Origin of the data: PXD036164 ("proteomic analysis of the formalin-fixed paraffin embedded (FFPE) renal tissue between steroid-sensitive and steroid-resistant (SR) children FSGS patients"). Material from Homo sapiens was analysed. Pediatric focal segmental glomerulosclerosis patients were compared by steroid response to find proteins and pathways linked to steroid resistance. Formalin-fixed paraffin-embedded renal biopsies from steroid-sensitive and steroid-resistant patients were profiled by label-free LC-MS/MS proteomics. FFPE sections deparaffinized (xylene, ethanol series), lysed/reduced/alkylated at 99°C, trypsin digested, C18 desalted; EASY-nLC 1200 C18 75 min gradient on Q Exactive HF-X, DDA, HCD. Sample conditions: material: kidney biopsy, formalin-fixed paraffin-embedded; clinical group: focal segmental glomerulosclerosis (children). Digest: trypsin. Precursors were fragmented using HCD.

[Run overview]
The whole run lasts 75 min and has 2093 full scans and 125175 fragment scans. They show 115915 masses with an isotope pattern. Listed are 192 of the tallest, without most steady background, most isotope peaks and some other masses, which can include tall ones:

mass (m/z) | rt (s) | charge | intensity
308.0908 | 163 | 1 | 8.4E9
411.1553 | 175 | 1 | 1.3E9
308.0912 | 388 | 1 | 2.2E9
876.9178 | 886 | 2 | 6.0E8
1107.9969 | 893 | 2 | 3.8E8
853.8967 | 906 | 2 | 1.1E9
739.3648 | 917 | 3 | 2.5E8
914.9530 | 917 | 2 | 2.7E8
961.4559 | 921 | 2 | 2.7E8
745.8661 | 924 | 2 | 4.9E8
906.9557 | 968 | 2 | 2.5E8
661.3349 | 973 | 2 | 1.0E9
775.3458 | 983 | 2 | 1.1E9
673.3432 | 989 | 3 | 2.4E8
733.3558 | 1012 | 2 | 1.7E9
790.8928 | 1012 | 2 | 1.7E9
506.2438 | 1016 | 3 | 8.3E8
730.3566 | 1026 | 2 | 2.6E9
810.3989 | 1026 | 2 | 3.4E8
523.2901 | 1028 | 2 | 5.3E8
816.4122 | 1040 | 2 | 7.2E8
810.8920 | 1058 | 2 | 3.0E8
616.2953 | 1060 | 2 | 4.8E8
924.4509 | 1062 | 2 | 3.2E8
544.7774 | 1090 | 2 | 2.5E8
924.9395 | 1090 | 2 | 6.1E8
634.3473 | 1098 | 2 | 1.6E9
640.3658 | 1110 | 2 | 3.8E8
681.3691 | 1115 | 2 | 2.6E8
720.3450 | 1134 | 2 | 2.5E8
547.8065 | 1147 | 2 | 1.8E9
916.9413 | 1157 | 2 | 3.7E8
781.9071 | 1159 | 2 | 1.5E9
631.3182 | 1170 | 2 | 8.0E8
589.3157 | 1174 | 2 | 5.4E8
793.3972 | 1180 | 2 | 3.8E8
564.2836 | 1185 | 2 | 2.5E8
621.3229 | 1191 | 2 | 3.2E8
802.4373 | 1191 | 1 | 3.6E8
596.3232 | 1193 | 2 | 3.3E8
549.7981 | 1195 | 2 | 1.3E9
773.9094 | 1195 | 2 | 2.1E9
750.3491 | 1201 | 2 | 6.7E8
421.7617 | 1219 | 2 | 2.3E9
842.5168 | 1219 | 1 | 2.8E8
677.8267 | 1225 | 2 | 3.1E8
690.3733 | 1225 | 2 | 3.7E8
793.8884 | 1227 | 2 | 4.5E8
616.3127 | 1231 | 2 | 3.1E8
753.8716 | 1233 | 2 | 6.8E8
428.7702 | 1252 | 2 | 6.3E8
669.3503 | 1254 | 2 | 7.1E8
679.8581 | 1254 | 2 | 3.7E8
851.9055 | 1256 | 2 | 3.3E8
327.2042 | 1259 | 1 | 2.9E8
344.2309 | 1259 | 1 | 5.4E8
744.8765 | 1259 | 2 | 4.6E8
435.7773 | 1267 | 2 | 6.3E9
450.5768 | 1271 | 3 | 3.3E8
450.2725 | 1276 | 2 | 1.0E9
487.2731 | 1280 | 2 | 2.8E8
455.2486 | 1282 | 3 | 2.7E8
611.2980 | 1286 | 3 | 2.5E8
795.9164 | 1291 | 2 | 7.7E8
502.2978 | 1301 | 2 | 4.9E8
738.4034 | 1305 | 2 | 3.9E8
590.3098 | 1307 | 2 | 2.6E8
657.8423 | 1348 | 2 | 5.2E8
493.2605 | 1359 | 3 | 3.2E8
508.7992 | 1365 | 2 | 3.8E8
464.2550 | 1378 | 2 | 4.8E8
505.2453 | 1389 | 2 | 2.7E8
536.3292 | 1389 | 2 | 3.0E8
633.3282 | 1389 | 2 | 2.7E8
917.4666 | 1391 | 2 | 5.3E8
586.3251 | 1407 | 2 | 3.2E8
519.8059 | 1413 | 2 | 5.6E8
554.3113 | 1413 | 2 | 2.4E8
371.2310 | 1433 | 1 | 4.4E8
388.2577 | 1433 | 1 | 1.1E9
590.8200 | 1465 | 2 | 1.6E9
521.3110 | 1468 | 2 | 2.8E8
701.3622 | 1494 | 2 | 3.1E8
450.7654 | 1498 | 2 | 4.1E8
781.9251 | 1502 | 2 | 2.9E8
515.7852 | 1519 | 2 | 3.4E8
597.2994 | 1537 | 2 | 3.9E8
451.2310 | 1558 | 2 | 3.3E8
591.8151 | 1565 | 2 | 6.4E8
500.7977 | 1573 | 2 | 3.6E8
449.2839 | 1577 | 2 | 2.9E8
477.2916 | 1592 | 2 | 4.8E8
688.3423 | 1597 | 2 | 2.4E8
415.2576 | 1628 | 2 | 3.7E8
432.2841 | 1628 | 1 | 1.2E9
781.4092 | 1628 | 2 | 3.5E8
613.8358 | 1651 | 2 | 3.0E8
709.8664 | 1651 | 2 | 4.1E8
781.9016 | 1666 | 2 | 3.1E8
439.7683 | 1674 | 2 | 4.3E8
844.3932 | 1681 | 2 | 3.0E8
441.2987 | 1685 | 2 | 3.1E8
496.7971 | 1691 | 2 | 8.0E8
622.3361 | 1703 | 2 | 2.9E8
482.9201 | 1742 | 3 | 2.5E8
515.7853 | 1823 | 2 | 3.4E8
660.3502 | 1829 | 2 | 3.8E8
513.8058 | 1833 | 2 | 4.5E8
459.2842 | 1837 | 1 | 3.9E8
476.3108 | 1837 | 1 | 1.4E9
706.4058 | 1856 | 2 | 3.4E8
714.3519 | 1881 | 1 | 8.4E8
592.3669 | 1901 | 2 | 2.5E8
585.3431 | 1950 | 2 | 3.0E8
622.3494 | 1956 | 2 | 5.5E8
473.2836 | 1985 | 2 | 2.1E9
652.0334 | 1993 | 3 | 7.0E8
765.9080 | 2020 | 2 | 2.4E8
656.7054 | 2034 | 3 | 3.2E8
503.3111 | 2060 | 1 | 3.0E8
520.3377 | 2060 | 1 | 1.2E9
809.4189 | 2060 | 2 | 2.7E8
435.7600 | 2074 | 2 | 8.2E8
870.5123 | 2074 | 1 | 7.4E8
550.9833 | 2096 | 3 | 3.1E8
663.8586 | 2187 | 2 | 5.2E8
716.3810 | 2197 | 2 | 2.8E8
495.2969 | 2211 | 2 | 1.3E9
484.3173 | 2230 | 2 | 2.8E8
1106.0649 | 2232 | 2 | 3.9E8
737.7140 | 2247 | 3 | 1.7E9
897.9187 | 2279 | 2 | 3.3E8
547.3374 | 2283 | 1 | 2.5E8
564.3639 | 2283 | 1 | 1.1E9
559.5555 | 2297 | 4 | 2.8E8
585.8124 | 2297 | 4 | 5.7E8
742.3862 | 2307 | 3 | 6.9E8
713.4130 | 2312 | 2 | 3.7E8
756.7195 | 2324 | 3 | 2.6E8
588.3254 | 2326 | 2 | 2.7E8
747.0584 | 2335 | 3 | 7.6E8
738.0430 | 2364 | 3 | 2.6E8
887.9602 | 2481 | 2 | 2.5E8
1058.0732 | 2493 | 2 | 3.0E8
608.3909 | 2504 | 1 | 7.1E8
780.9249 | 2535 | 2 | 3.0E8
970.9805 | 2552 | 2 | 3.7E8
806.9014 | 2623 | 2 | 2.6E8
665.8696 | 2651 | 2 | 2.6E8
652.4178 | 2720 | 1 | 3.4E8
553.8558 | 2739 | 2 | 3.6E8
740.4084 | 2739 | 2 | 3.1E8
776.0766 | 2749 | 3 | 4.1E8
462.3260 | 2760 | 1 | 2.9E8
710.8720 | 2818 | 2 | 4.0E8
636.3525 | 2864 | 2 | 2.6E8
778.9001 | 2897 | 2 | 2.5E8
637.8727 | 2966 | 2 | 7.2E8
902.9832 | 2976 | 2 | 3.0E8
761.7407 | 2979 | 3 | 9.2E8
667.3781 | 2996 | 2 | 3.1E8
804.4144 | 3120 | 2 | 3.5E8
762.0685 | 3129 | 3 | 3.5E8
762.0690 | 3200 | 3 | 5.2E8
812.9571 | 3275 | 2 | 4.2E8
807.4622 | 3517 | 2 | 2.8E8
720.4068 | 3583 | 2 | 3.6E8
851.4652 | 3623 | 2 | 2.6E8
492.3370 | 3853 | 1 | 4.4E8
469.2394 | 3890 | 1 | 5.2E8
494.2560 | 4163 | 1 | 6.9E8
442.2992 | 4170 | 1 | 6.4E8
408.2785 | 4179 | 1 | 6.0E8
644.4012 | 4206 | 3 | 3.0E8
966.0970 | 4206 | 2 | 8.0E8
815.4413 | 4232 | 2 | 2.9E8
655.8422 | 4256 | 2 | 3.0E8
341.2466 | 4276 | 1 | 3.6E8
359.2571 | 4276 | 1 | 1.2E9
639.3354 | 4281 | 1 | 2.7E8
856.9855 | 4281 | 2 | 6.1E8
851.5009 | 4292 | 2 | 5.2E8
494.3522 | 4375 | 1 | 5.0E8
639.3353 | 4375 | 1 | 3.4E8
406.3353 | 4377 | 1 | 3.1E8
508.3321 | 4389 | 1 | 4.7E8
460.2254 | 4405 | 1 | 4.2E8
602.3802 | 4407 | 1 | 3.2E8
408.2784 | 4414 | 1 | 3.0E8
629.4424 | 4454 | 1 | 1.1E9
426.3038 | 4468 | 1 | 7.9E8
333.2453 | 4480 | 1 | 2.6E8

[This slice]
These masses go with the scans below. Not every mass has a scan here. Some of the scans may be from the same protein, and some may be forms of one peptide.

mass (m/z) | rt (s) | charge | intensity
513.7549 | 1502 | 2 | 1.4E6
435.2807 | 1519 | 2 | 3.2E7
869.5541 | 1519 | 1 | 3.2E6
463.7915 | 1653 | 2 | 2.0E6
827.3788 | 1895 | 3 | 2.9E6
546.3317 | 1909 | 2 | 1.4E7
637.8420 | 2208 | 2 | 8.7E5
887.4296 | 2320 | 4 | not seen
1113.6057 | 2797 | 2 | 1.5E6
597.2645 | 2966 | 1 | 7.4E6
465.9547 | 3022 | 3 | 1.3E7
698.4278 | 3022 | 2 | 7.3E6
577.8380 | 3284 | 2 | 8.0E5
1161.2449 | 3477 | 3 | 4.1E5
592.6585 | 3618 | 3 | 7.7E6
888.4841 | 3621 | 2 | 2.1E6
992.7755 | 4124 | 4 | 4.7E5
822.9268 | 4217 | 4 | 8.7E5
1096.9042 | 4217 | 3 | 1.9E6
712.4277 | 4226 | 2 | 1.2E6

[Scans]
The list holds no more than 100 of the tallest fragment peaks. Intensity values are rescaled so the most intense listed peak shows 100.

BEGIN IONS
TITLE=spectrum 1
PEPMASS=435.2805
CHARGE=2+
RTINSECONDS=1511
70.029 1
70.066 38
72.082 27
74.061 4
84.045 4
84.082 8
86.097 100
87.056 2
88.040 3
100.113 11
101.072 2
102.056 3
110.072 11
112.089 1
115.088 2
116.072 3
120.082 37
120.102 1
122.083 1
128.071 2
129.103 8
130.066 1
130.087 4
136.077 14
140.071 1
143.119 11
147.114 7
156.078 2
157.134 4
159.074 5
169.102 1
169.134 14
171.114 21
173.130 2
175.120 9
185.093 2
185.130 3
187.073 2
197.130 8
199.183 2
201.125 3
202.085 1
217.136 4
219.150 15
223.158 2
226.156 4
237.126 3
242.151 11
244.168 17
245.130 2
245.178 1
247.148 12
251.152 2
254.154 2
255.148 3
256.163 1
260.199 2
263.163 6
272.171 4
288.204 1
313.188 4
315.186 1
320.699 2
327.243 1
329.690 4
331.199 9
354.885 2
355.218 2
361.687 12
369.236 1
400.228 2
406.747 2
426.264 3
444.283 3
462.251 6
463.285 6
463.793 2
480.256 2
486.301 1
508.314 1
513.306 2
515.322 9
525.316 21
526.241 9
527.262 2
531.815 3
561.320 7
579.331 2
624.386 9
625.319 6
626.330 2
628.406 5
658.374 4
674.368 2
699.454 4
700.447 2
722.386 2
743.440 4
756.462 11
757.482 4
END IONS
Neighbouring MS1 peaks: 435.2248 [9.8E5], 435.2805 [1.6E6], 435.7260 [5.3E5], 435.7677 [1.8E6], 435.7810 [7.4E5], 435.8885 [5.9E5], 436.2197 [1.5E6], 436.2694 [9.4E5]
Proposed sequence: LGALALSPK (prob. 0.99)
Protein: Cadherin-16 (CDH16, O75309)
Interpreted peaks:
L/I immonium 86.097
P immonium 70.066
b2 171.114
y2 244.168
y8 756.462
a2 143.119
b3 242.151
y5 515.322
y3 331.199
y1-18 129.103
K-17 immonium 84.082
y1 147.114
y6 628.406
y3-18 313.188
y1-17 130.087
y2-18 226.156
y4 444.283

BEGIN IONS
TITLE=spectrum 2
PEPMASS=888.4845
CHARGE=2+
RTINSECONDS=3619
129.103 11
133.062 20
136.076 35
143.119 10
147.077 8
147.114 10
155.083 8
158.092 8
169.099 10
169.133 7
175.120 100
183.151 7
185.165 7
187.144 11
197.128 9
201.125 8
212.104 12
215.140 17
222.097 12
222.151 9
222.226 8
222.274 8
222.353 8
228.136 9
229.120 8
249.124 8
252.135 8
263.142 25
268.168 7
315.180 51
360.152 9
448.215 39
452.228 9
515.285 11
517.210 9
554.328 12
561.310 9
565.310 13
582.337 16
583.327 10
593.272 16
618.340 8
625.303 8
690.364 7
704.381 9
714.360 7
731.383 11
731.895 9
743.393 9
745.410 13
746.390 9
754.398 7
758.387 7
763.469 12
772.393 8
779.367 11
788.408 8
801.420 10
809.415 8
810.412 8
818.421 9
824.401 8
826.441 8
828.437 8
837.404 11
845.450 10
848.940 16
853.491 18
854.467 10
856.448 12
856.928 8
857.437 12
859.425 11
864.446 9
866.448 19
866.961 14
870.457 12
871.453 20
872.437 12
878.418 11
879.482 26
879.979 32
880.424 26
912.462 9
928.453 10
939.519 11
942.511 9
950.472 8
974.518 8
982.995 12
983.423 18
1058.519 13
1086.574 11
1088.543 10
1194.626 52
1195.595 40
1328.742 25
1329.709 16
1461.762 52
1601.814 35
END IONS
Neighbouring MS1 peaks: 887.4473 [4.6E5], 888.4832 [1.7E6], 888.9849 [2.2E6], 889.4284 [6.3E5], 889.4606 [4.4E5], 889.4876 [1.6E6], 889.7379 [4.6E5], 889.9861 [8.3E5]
Proposed sequence: GTRPGIPFLFLEASDR (prob. 0.90)
Protein: Cadherin-16 (CDH16, O75309)
Interpreted peaks:
y1 175.120
y13 1461.762
y10 1194.626
b3 315.180
y4 448.215
b15 1601.814
parent-17^2 879.979
parent-18^2 879.482
b12 1328.742
b6 582.337
b6-17 565.310
y7 837.404
y13^2 731.383
b15^2 801.420
y3-17 360.152
b5-17 452.228
y1-17 158.092
b8-17 iso1 810.412
b8-17 809.415
b8 826.441
internal-PGI 268.168

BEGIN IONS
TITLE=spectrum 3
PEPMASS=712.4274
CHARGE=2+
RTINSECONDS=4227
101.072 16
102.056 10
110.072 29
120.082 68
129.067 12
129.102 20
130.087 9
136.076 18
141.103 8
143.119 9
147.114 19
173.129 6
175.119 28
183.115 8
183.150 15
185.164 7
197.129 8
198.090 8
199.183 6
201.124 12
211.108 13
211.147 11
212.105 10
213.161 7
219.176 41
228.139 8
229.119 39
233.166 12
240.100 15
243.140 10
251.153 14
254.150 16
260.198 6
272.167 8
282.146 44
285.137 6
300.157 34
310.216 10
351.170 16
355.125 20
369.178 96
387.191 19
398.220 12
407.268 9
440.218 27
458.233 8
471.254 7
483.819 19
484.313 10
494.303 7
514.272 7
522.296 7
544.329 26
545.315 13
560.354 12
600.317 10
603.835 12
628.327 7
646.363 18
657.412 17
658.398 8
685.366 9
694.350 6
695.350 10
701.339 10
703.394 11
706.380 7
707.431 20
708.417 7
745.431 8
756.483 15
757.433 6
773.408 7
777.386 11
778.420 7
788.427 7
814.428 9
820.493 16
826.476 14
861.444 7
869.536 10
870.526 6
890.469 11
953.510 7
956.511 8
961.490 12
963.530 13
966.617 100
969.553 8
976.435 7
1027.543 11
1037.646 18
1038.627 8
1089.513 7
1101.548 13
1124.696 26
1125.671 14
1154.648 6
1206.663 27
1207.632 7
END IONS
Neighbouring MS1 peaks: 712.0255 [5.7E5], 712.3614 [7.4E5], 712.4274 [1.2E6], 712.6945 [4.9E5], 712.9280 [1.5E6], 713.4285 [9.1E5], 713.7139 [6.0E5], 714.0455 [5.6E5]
Proposed sequence: (fo)-LSASAPLVIHFLK (prob. 0.85); alternatively other (prob. 0.15)
Protein: Cadherin-16 (CDH16, O75309)
Interpreted peaks:
y8 966.617
b4-18 369.178
F immonium 120.082
b3-18 282.146
b2 229.119
b3 300.157
H immonium 110.072
b5-18 440.218
y10 1124.696
y4 544.329
y1-18 129.102
internal-PLVIHF 707.431
b4 387.191
y1 147.114
y8^2 483.819
y9 1037.646
y5 657.412
internal-PL-28 183.150
y6 756.483
internal-IH 251.153
b2-18 211.108
internal-IHF 398.220
a2 201.124
internal-PL 211.147
internal-PLV 310.216
y3 407.268
y1-17 130.087
b5 458.233
a3 272.167
internal-LV 213.161
y2 260.198
internal-HF 285.137

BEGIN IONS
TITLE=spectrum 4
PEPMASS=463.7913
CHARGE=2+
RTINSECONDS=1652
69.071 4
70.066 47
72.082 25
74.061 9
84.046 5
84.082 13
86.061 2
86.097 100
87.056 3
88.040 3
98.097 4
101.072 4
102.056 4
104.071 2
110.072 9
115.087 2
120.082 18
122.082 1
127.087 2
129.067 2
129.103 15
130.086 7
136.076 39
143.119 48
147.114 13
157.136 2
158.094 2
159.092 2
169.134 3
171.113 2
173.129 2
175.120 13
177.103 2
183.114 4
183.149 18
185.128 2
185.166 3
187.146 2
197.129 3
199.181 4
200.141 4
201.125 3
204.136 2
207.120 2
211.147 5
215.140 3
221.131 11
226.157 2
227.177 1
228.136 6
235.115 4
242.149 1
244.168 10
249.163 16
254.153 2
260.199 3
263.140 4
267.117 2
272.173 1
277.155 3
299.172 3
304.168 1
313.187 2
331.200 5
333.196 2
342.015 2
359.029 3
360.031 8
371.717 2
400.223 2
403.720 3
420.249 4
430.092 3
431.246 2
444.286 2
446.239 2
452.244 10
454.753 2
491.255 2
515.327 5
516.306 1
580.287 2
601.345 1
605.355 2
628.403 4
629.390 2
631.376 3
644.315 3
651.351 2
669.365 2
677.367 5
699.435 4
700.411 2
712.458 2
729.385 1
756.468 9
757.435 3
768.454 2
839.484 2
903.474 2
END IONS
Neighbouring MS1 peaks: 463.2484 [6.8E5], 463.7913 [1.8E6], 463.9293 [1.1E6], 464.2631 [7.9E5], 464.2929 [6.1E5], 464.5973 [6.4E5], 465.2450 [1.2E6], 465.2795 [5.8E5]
Relative to scan 1, the neutral mass is about 57.02 Da heavier. Recurring here: that scan's y1, y2, y3, y4, y5, y6 and y8. Shifted by that mass: scan 1's b2 to 228.136, b3 to 299.172.
Proposed sequence: (cam)-LGALALSPK (prob. 0.90)
Protein: Cadherin-16 (CDH16, O75309)
Interpreted peaks:
L/I immonium 86.097
a1 143.119
P immonium 70.066
y5-18^2 249.163
y1-18 129.103
y1 147.114
K-17 immonium 84.082
y2 244.168
y8 756.468
y1-17 130.086
b2 228.136
y3 331.200
y5 515.327
y7 699.435
internal-GA-28 101.072
internal-LS-18 183.114
y6 628.403
a2 200.141
b3 299.172
internal-LS 201.125
internal-LS-28 173.129
y3-18 313.187
y4 444.286
internal-AL 185.128
internal-AL-28 157.136
b1 171.113
y2-18 226.157
internal-GA 129.067

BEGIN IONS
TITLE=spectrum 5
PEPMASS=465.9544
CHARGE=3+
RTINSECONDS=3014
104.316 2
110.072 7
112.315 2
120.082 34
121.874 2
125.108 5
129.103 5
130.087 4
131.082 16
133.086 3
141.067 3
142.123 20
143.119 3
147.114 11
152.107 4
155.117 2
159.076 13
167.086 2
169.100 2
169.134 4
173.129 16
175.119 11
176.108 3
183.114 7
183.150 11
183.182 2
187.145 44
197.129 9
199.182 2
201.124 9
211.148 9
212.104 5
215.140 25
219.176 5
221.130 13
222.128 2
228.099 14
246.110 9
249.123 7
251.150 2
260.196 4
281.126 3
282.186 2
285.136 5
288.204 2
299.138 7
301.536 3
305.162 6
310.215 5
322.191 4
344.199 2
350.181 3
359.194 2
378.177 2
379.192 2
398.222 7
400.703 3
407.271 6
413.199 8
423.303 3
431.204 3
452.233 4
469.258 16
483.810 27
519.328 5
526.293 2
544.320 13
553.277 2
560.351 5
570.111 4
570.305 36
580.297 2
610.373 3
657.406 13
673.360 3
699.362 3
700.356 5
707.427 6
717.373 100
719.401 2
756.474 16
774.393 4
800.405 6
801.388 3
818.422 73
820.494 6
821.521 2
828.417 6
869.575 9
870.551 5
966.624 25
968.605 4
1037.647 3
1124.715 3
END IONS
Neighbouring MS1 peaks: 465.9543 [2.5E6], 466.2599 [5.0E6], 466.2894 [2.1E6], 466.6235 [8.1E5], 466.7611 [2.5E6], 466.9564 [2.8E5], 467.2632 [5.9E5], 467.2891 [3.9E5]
Relative to scan 3, this peptide measures about 28.00 Da lighter. Recurring here: scan 3's y2, y3, y4, y5, y6, y8, y8^2 and y9. Shifted by that mass: that scan's b2 to 201.124, b4 to 359.194.
Proposed sequence: LSASAPLVIHFLK (prob. 0.99)
Protein: Cadherin-16 (CDH16, O75309)
Interpreted peaks:
F immonium 120.082
y8^2 483.810
y8 966.624
y6 756.474
a2 173.129
internal-SAS-18 228.099
y4 544.320
y5 657.406
y1 147.114
b2 201.124
y7 869.575
internal-SAS 246.110
b2-18 183.114
H immonium 110.072
internal-PLVIHF 707.427
y3 407.271
y1-18 129.103
internal-PLV 310.215
y9^2 519.328
y1-17 130.087
y2 260.196
y9 1037.647
b4 359.194
Likely interfering peptide: ITFTFFR, charge 2, m/z 466.26; its peaks: y1 175.119, b2 215.140, y3 469.258, y4 570.305, y5 717.373, y6 818.422

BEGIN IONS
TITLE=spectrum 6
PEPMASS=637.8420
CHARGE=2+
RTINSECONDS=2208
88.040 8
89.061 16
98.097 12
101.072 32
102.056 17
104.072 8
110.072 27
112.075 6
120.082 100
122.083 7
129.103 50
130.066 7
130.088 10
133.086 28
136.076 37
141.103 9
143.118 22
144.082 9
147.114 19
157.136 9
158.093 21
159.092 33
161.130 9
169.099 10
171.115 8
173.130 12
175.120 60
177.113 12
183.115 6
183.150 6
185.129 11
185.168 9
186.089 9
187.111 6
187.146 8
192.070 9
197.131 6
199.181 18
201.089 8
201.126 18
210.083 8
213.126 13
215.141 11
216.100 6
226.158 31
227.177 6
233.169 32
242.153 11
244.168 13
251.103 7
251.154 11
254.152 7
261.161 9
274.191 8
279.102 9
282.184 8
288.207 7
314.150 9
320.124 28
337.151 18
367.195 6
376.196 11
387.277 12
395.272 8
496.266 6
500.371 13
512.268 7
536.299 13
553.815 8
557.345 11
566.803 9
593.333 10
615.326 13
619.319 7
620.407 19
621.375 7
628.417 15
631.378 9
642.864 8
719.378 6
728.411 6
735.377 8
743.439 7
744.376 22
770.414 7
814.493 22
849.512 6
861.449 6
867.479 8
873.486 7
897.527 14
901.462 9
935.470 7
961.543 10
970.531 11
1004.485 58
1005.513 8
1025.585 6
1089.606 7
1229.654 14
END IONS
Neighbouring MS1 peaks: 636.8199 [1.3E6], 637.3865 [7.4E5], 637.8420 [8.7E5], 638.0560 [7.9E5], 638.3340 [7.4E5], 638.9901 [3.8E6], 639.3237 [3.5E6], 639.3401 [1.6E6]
Proposed sequence: NAQM(ox)WQLLVR (prob. 0.85); alternatively other (prob. 0.15)
Protein: Cadherin-16 (CDH16, O75309)
Interpreted peaks:
y1 175.120
W immonium 159.092
Q immonium 101.072
y6 814.493
a2 158.093
y5 628.417
y4 500.371
y3 387.277
y7 961.543
b2 186.089
b3 314.150
y2 274.191
y8 1089.606

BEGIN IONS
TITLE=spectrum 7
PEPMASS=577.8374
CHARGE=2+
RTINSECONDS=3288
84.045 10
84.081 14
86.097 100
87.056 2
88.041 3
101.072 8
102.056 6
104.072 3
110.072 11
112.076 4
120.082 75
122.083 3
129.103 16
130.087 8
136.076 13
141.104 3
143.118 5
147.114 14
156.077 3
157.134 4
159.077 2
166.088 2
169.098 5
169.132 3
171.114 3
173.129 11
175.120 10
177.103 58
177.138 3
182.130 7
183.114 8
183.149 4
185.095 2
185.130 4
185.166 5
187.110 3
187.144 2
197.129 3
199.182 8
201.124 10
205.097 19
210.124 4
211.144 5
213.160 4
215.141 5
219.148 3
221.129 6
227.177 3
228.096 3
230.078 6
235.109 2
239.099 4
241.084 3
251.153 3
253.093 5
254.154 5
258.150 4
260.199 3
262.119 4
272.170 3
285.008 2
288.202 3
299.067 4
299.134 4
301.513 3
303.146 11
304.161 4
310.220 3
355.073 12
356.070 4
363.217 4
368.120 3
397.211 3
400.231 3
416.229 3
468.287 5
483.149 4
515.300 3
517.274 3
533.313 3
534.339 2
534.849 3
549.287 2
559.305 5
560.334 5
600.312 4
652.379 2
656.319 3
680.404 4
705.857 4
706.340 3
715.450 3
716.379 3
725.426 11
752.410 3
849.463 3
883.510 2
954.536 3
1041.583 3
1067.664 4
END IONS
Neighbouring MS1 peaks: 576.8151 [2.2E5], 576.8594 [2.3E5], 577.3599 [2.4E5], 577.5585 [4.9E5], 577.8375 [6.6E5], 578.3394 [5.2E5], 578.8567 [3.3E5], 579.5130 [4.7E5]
Against scan 5, this peptide measures about 241.18 Da lighter. Shared peaks include scan 5's b2. Moved by the same mass: scan 5's y3 to 166.088 (y1 here), y4 to 303.146 (y2 here), y5 to 416.229 (y3 here), y6 to 515.300 (y4 here), y8 to 725.426 (y6 here).
Proposed sequence: LSASAPLVIHF (prob. 0.80); alternatively other (prob. 0.20)
Protein: Cadherin-16 (CDH16, O75309), if the peptide is right
Interpreted peaks:
L/I immonium 86.097
F immonium 120.082
y2 303.146
H immonium 110.072
y6 725.426
a2 173.129
b2 201.124
b2-18 183.114
b3-18 254.154
y6^2 363.217
y9 954.536
y3 416.229
y4 515.300
y10 1041.583
y1 166.088
y8 883.510

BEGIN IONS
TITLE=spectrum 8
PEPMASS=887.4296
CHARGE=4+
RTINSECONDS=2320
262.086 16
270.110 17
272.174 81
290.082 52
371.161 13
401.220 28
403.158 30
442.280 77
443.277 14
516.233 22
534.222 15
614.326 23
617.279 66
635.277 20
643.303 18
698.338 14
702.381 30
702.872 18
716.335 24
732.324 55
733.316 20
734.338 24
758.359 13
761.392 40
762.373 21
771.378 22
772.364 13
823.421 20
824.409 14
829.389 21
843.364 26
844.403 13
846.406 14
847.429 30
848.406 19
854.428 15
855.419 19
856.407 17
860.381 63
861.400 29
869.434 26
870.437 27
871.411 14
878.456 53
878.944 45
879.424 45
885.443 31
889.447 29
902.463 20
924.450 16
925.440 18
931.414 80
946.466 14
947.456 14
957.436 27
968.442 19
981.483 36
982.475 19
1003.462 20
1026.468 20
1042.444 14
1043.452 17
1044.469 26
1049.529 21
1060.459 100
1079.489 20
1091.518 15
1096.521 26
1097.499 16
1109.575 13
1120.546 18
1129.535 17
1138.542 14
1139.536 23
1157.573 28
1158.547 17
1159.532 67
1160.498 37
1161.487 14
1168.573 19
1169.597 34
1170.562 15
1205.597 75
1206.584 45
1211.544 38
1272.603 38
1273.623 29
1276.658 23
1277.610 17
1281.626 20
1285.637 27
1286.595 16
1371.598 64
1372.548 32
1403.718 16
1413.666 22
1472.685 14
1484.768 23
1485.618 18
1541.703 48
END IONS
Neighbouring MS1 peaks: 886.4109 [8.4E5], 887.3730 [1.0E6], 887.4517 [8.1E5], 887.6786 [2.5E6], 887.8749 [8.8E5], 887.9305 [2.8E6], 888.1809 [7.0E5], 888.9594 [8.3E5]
Proposed sequence: FSGEVHTAQSLQGAQPGDTYTVLVEAQDTDEPR (prob. 0.99)
Protein: Cadherin-16 (CDH16, O75309)
Interpreted peaks:
y9 1060.459
y2 272.174
y8 931.414
y10 1159.532
y5 617.279
y7 860.381
y6 732.324
y11 1272.603
b4-18 403.158
b11 1157.573
y3 401.220
b9 957.436
b12 1285.637
y7-17 843.364
b10 1044.469
b11-18 1139.536
b15^2 771.378
y4 516.233
b14 1413.666
b8 829.389
b15-18^2 762.373
b10-18 1026.468
y18^2 1003.462
b21-18^2 1079.489
b17^2 848.406
b12^2 643.303
y9-18 iso1 1043.452
internal-PGD 270.110
b22-17^2 1129.535
y24-18^2 1286.595
internal-PGDTY 534.222
b14-18^2 698.338
y9-18 1042.444
b19-18^2 947.456
b7 758.359
Likely interfering peptide: C(cam)ELC(cam)DDGYFGDPLGR, charge 2, m/z 887.37; its peaks: b2 290.082, y4 442.280, y6 614.326, y9 981.483, y11 1211.544

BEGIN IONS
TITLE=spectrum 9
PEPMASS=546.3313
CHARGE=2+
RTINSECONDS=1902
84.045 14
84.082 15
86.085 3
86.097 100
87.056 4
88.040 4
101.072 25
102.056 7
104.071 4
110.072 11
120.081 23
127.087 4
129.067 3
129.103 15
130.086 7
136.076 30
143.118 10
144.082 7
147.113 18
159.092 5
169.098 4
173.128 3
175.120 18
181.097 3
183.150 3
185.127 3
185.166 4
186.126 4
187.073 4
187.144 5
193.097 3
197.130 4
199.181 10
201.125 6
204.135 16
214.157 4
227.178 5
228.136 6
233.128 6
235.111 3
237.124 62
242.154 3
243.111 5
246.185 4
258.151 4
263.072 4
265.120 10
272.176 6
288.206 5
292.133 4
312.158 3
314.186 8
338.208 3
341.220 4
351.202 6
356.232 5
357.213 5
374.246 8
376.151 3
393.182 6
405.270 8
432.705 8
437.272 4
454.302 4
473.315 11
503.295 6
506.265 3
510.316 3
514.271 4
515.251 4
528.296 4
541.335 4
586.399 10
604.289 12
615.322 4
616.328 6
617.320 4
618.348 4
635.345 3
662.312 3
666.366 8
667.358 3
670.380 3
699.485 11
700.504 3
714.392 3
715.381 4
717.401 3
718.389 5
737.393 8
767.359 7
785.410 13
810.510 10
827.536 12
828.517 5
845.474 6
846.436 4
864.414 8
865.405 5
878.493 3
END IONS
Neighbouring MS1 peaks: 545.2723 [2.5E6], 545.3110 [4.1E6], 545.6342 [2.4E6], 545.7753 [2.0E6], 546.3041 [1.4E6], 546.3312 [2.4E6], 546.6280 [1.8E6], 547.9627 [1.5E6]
Proposed sequence: TYQLLVQVK (prob. 0.99)
Protein: Cadherin-16 (CDH16, O75309)
Interpreted peaks:
L/I immonium 86.097
a2 237.124
Y immonium 136.076
Q immonium 101.072
y1 147.113
y1-18 129.103
K-17 immonium 84.082
Q-17 immonium 84.045
y7 827.536
y6 699.485
y4 473.315
y7-17 810.510
y5 586.399
b2 265.120
y3 374.246
y1-17 130.086
b3 393.182
y3-18 356.232
y3-17 357.213
internal-LVQ 341.220
y2 246.185
b3-17 376.151
b4 506.265

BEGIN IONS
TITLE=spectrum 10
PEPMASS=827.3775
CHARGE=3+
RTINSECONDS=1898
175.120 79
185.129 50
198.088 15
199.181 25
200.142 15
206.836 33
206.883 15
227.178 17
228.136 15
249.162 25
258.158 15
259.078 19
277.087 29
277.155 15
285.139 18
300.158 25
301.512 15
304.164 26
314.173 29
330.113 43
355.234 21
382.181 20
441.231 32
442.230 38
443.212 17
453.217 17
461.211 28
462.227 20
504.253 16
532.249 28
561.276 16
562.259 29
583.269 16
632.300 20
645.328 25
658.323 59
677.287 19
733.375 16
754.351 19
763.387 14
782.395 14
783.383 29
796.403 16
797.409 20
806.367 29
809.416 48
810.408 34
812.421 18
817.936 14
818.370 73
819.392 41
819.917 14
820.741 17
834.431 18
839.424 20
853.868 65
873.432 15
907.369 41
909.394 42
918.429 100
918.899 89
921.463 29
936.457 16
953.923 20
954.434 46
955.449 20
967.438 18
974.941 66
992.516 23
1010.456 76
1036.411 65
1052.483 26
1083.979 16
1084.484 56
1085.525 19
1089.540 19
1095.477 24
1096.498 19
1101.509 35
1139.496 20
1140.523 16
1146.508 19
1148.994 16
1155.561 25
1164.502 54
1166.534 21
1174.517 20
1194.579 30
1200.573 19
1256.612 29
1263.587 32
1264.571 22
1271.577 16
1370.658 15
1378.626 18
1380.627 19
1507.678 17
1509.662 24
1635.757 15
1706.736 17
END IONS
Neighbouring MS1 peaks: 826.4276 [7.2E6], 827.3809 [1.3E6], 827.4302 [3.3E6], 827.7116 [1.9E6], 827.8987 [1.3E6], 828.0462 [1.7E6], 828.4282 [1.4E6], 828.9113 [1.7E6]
Proposed sequence: ALEM(ox)AIEAGAEDVKETEDEEER (prob. 0.99)
Protein: Translational activator of cytochrome c oxidase 1 (TACO1, Q9BSH4)
Interpreted peaks:
y1 175.120
y18^2 1010.456
y14^2 818.370
y17^2 974.941
y15^2 853.868
y8 1036.411
b11-18 1084.484
y9 1164.502
b2 185.129
y16-18^2 909.394
y7 907.369
y10 1263.587
y4 562.259
b3 314.173
b4 461.211
b5 532.249
y2 304.164
b6 645.328
b10-18 955.449
y10^2 632.300
y20-18^2 1139.496
y5 677.287
y9-18 1146.508
y11 1378.626
y15 1706.736
y19^2 1083.979
a5 504.253

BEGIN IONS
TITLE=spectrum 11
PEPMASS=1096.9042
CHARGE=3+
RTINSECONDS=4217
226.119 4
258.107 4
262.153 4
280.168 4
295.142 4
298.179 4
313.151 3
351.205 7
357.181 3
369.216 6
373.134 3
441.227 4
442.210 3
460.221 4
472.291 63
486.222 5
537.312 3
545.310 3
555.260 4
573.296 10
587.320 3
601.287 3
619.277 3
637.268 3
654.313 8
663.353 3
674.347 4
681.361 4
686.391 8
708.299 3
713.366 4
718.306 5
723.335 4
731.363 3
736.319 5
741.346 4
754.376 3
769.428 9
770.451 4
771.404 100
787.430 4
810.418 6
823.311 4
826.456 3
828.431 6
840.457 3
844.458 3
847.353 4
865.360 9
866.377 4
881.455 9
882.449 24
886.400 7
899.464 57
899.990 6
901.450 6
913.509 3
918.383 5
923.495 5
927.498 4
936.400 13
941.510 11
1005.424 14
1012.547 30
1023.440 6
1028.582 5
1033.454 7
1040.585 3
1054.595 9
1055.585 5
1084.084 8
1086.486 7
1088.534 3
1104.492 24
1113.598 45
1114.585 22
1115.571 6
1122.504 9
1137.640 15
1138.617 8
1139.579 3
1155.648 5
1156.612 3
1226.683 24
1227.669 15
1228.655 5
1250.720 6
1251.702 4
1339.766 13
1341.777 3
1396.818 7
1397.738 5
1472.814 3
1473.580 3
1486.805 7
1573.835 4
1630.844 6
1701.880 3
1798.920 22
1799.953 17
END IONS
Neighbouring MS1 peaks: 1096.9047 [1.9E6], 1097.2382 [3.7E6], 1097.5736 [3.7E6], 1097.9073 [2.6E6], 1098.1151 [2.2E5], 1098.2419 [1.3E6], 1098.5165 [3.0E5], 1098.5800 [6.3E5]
Proposed sequence: LDQESYEASVPISAPAGSFLLTIQPSDPISR (prob. 0.99)
Protein: Cadherin-16 (CDH16, O75309)
Interpreted peaks:
y7 771.404
y4 472.291
y8 899.464
y10 1113.598
y9 1012.547
y8-17 882.449
y11 1226.683
b10-18 1104.492
b9-18 1005.424
b8 936.400
y12 1339.766
b10 1122.504
y8-18 881.455
b7 865.360
y21^2 1084.084
y17^2 899.990
internal-PISA 369.216
b9 1023.440
b6 736.319
b4 486.222
b8-18 918.383
b6-18 718.306
internal-PIS-18 280.168
internal-PIS 298.179
y2 262.153
y14^2 787.430
y6 674.347
internal-QPS-18 295.142
b7-18 847.353
internal-QP 226.119
y8-18^2 441.227
internal-PAGSF 460.221
b3 357.181
internal-QPS 313.151
y7-17 754.376
y5 587.320

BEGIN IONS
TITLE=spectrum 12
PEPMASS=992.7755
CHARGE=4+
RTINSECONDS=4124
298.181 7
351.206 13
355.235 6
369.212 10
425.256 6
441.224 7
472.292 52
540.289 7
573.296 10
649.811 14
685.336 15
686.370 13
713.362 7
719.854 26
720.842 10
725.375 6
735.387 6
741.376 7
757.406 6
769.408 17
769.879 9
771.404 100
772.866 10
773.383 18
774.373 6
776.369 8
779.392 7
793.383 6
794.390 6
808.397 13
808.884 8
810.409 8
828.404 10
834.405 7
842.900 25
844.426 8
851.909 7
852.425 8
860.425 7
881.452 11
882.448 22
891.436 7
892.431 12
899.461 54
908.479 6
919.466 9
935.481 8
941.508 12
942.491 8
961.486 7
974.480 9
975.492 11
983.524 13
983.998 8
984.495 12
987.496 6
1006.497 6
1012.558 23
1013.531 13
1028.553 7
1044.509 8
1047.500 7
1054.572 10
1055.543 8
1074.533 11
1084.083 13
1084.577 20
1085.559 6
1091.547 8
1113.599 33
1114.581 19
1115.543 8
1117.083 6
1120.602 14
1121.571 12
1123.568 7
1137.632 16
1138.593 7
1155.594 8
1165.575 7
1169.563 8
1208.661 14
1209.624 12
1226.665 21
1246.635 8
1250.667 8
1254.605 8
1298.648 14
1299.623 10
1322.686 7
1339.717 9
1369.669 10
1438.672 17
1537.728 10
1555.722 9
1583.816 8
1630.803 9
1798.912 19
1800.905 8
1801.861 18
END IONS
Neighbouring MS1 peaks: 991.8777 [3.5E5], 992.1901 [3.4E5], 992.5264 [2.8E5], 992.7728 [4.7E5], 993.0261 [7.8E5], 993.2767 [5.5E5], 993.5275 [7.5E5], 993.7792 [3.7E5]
Proposed sequence: VM(ox)PPPK(me)LDQESYEASVPISAPAGSFLLTIQPSDPISR (prob. 0.15); alternatively VMP(ox)PPK(me)LDQESYEASVPISAPAGSFLLTIQPSDPISR (prob. 0.05); alternatively VMPP(ox)PK(me)LDQESYEASVPISAPAGSFLLTIQPSDPISR (prob. 0.05); alternatively other (prob. 0.75)
Same sequence; the site is what is uncertain.
Protein: Cadherin-16 (CDH16, O75309), if the peptide is right
Interpreted peaks, assuming the first:
y7 771.404
y8 899.461
y4 472.292
y10 1113.599
b15-18^2 842.900
y9 1012.558
y8-17 882.448
y11 1226.665
y21^2 iso1 1084.577
b16 1801.861
y11-18 1208.661
b14^2 808.397
y21^2 1084.083
y11-17 1209.624
b16-18^2 892.431
y8-18 881.452
b13^2 772.866
internal-PISA 369.212
b22^2 1169.563
b15^2 851.909
b4 441.224
b10 1165.575
b18^2 1006.497
b20^2 1085.559
b8 908.479

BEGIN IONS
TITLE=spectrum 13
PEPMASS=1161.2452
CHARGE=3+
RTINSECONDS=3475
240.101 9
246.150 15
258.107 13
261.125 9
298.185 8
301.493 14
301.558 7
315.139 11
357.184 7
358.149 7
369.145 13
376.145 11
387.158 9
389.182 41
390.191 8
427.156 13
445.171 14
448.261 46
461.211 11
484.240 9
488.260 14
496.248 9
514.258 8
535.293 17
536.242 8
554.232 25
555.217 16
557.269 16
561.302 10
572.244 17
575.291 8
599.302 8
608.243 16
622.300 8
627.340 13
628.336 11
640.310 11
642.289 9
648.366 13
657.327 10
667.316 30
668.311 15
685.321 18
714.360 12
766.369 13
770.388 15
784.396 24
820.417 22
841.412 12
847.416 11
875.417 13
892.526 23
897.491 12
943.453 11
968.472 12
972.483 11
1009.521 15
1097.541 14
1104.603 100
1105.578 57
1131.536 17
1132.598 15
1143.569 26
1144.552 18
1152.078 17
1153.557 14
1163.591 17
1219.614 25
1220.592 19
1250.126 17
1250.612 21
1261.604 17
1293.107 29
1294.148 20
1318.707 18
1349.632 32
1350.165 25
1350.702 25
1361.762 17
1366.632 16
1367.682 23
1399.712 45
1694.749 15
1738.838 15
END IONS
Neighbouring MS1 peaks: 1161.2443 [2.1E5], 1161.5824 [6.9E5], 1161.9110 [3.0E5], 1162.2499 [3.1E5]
Proposed sequence: EGAEGQIVLSGDSGK(me)ATEGPFAM(ox)DPDSGFLLVTR (prob. 0.20); alternatively EGAEGQIVLSGDSGKATE(me)GPFAM(ox)DPDSGFLLVTR (prob. 0.05); alternatively EGAEGQIVLSGD(me)SGKATEGPFAM(ox)DPDSGFLLVTR (prob. 0.05); alternatively other (prob. 0.70)
Same sequence; the site is what is uncertain.
Protein: Cadherin-16 (CDH16, O75309), if the peptide is right
Interpreted peaks, assuming the first:
y10 1104.603
y26^2 1349.632
b7-18 667.316
y25^2 1293.107
y11 1219.614
b8 784.396
y8 892.526
b7 685.321
y22^2 1163.591
y16 1738.838
b8-18 766.369
b3 258.107
b4-18 369.145
y15^2 841.412
b4 387.158
b3-18 240.101

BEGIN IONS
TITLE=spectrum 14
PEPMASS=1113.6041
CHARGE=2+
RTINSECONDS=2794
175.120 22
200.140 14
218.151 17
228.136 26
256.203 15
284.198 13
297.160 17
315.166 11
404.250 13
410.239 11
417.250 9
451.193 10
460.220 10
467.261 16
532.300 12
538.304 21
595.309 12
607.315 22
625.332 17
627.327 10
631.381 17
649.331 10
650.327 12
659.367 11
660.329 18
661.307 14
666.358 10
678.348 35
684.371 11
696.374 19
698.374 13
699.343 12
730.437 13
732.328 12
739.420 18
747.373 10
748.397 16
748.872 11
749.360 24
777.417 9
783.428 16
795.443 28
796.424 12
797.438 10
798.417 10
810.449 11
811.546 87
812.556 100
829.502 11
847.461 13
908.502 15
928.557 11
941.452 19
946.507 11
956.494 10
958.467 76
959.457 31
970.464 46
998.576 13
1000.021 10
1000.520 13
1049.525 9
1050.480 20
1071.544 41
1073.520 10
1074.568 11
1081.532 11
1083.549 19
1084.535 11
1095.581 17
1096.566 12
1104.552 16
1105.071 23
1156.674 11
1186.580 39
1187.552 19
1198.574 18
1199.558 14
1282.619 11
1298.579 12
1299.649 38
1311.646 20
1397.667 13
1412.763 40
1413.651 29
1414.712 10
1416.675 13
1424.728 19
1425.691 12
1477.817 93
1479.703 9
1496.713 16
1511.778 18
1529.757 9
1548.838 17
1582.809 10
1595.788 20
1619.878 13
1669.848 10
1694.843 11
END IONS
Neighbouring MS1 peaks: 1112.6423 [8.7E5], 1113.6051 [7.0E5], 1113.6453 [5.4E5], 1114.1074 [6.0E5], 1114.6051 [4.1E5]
Proposed sequence: NLSYEAAPSHEVVVVVQSVAK (prob. 0.99)
Protein: Cadherin-16 (CDH16, O75309)
Interpreted peaks:
y14 1477.817
b2 228.136
b7 749.360
parent-17^2 1105.071
b15 1595.788
y14^2 739.420
y15 1548.838
b3-18 297.160
y6 631.381
y2 218.151
b14 1496.713
a2 200.140
y16 1619.878
y7 730.437
y4 404.250
y19^2 iso1 1000.520
b13 1397.667
b12 1298.579
b7-17 732.328
y5 532.300
b13^2 699.343
b14^2 748.872
y16^2 810.449
y8 829.502
b3 315.166
y11 1156.674
b16 1694.843
internal-PSHE 451.193
b15^2 798.417
b4-18 460.220
y19^2 1000.021
y18^2 956.494
b14-17 1479.703

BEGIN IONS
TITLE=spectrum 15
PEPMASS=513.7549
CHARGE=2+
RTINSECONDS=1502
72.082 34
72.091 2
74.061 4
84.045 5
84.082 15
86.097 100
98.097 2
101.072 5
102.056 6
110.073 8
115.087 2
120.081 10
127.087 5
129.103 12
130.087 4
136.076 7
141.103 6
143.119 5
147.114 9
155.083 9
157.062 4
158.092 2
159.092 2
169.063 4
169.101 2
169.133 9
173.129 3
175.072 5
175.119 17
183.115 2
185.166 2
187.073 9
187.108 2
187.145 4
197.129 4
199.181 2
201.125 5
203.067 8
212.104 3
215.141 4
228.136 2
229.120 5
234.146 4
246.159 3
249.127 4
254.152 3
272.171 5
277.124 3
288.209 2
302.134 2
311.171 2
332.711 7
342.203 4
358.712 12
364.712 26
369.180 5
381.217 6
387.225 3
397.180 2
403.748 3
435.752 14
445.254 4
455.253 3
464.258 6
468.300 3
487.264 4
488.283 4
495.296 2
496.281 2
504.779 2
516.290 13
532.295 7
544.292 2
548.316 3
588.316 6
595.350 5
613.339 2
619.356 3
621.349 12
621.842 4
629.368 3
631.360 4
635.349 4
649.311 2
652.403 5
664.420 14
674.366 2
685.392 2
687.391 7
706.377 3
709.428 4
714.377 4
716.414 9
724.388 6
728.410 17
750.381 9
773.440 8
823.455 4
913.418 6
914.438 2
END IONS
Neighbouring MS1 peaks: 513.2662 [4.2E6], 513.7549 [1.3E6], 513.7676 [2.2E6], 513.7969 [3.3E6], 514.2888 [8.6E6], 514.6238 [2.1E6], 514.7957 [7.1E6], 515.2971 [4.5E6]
Proposed sequence: LM(diox)DFAIER (prob. 0.70); alternatively other (prob. 0.30)
Protein: Cadherin-16 (CDH16, O75309), if the peptide is right
Interpreted peaks:
L/I immonium 86.097
y1 175.119
F immonium 120.081
y6 750.381
y7 913.418
E immonium 102.056
E-18 immonium 84.045
y5 635.349
y4 488.283
a2 249.127
b2 277.124
y1-17 158.092

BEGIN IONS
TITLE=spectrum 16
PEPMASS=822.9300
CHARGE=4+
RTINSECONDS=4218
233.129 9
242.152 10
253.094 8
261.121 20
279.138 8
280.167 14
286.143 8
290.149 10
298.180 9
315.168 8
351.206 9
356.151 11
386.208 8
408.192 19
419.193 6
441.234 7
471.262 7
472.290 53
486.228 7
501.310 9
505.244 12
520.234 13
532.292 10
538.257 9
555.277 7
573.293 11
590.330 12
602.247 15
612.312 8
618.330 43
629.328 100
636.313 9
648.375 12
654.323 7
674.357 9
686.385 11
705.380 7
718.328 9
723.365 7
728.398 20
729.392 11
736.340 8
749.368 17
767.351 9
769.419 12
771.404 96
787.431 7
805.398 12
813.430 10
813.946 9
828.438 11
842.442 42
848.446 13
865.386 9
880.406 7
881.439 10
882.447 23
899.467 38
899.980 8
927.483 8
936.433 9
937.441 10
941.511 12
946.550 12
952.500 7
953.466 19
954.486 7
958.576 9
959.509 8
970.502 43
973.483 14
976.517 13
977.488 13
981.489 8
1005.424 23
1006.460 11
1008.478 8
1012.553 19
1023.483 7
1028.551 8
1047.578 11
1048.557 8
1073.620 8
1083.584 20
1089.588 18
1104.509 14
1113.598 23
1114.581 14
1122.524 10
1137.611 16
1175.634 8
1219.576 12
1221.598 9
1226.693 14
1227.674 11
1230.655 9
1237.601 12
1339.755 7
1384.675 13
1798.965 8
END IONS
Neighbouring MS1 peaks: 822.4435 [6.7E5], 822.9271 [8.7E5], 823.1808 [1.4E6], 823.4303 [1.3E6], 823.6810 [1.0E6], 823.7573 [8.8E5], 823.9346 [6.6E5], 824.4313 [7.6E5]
Same neutral mass as scan 11, at another charge and at about the same time. Shared peaks include scan 11's y7, y8, y9, y10, y11, y12, y14^2 and y17^2.
Proposed sequence: LDQESYEASVPISAPAGSFLLTIQPSDPISR (prob. 0.90)
Protein: Cadherin-16 (CDH16, O75309)
Interpreted peaks:
y7 771.404
y4 472.290
y19-17^2 970.502
y16-18^2 842.442
y8 899.467
y10 1113.598
y8-17 882.447
b9-18 1005.424
y9 1012.553
b10-18 1104.509
internal-PIS-18 280.167
y11 1226.693
b11 1219.576
y8-18 881.439
b10 1122.524
y6 674.357
internal-PIS 298.180
y17 1798.965
y17^2 899.980
y7^2 386.208
y12 1339.755
y14^2 787.431
y8-18^2 441.234
b4 486.228

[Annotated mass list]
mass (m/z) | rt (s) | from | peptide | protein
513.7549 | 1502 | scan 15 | LM(diox)DFAIER (uncertain) | CDH16, if the peptide is right
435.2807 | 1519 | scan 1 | LGALALSPK | CDH16
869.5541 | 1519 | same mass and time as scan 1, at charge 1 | LGALALSPK | CDH16
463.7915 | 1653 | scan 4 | (cam)-LGALALSPK | CDH16
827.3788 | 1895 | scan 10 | ALEM(ox)AIEAGAEDVKETEDEEER | TACO1
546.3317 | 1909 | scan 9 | TYQLLVQVK | CDH16
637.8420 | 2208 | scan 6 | NAQM(ox)WQLLVR | CDH16
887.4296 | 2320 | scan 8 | FSGEVHTAQSLQGAQPGDTYTVLVEAQDTDEPR | CDH16
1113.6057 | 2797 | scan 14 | NLSYEAAPSHEVVVVVQSVAK | CDH16
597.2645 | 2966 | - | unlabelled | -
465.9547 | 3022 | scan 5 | LSASAPLVIHFLK | CDH16
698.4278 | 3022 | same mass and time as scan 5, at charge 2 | LSASAPLVIHFLK | CDH16
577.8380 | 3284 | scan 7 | LSASAPLVIHF (uncertain) | CDH16, if the peptide is right
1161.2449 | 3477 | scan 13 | EGAEGQIVLSGDSGK(me)ATEGPFAM(ox)DPDSGFLLVTR (only a guess) | CDH16, if the peptide is right
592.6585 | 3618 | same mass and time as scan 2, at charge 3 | GTRPGIPFLFLEASDR | CDH16
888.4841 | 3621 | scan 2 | GTRPGIPFLFLEASDR | CDH16
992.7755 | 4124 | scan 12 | VM(ox)PPPK(me)LDQESYEASVPISAPAGSFLLTIQPSDPISR (only a guess) | CDH16, if the peptide is right
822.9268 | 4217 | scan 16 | LDQESYEASVPISAPAGSFLLTIQPSDPISR | CDH16
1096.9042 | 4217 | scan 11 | LDQESYEASVPISAPAGSFLLTIQPSDPISR | CDH16
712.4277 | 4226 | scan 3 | (fo)-LSASAPLVIHFLK | CDH16

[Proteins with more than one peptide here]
- Scans 1, 2, 3, 4, 5, 6, 8, 9, 11, 14 and 16: 8 peptides of Cadherin-16 (CDH16, O75309). These scans cover residues 138-153, 186-194, 206-214, 517-537, 564-594, 613-658 and 749-758 of its 829 residues. Scans 7, 12, 13 and 15 may belong here too.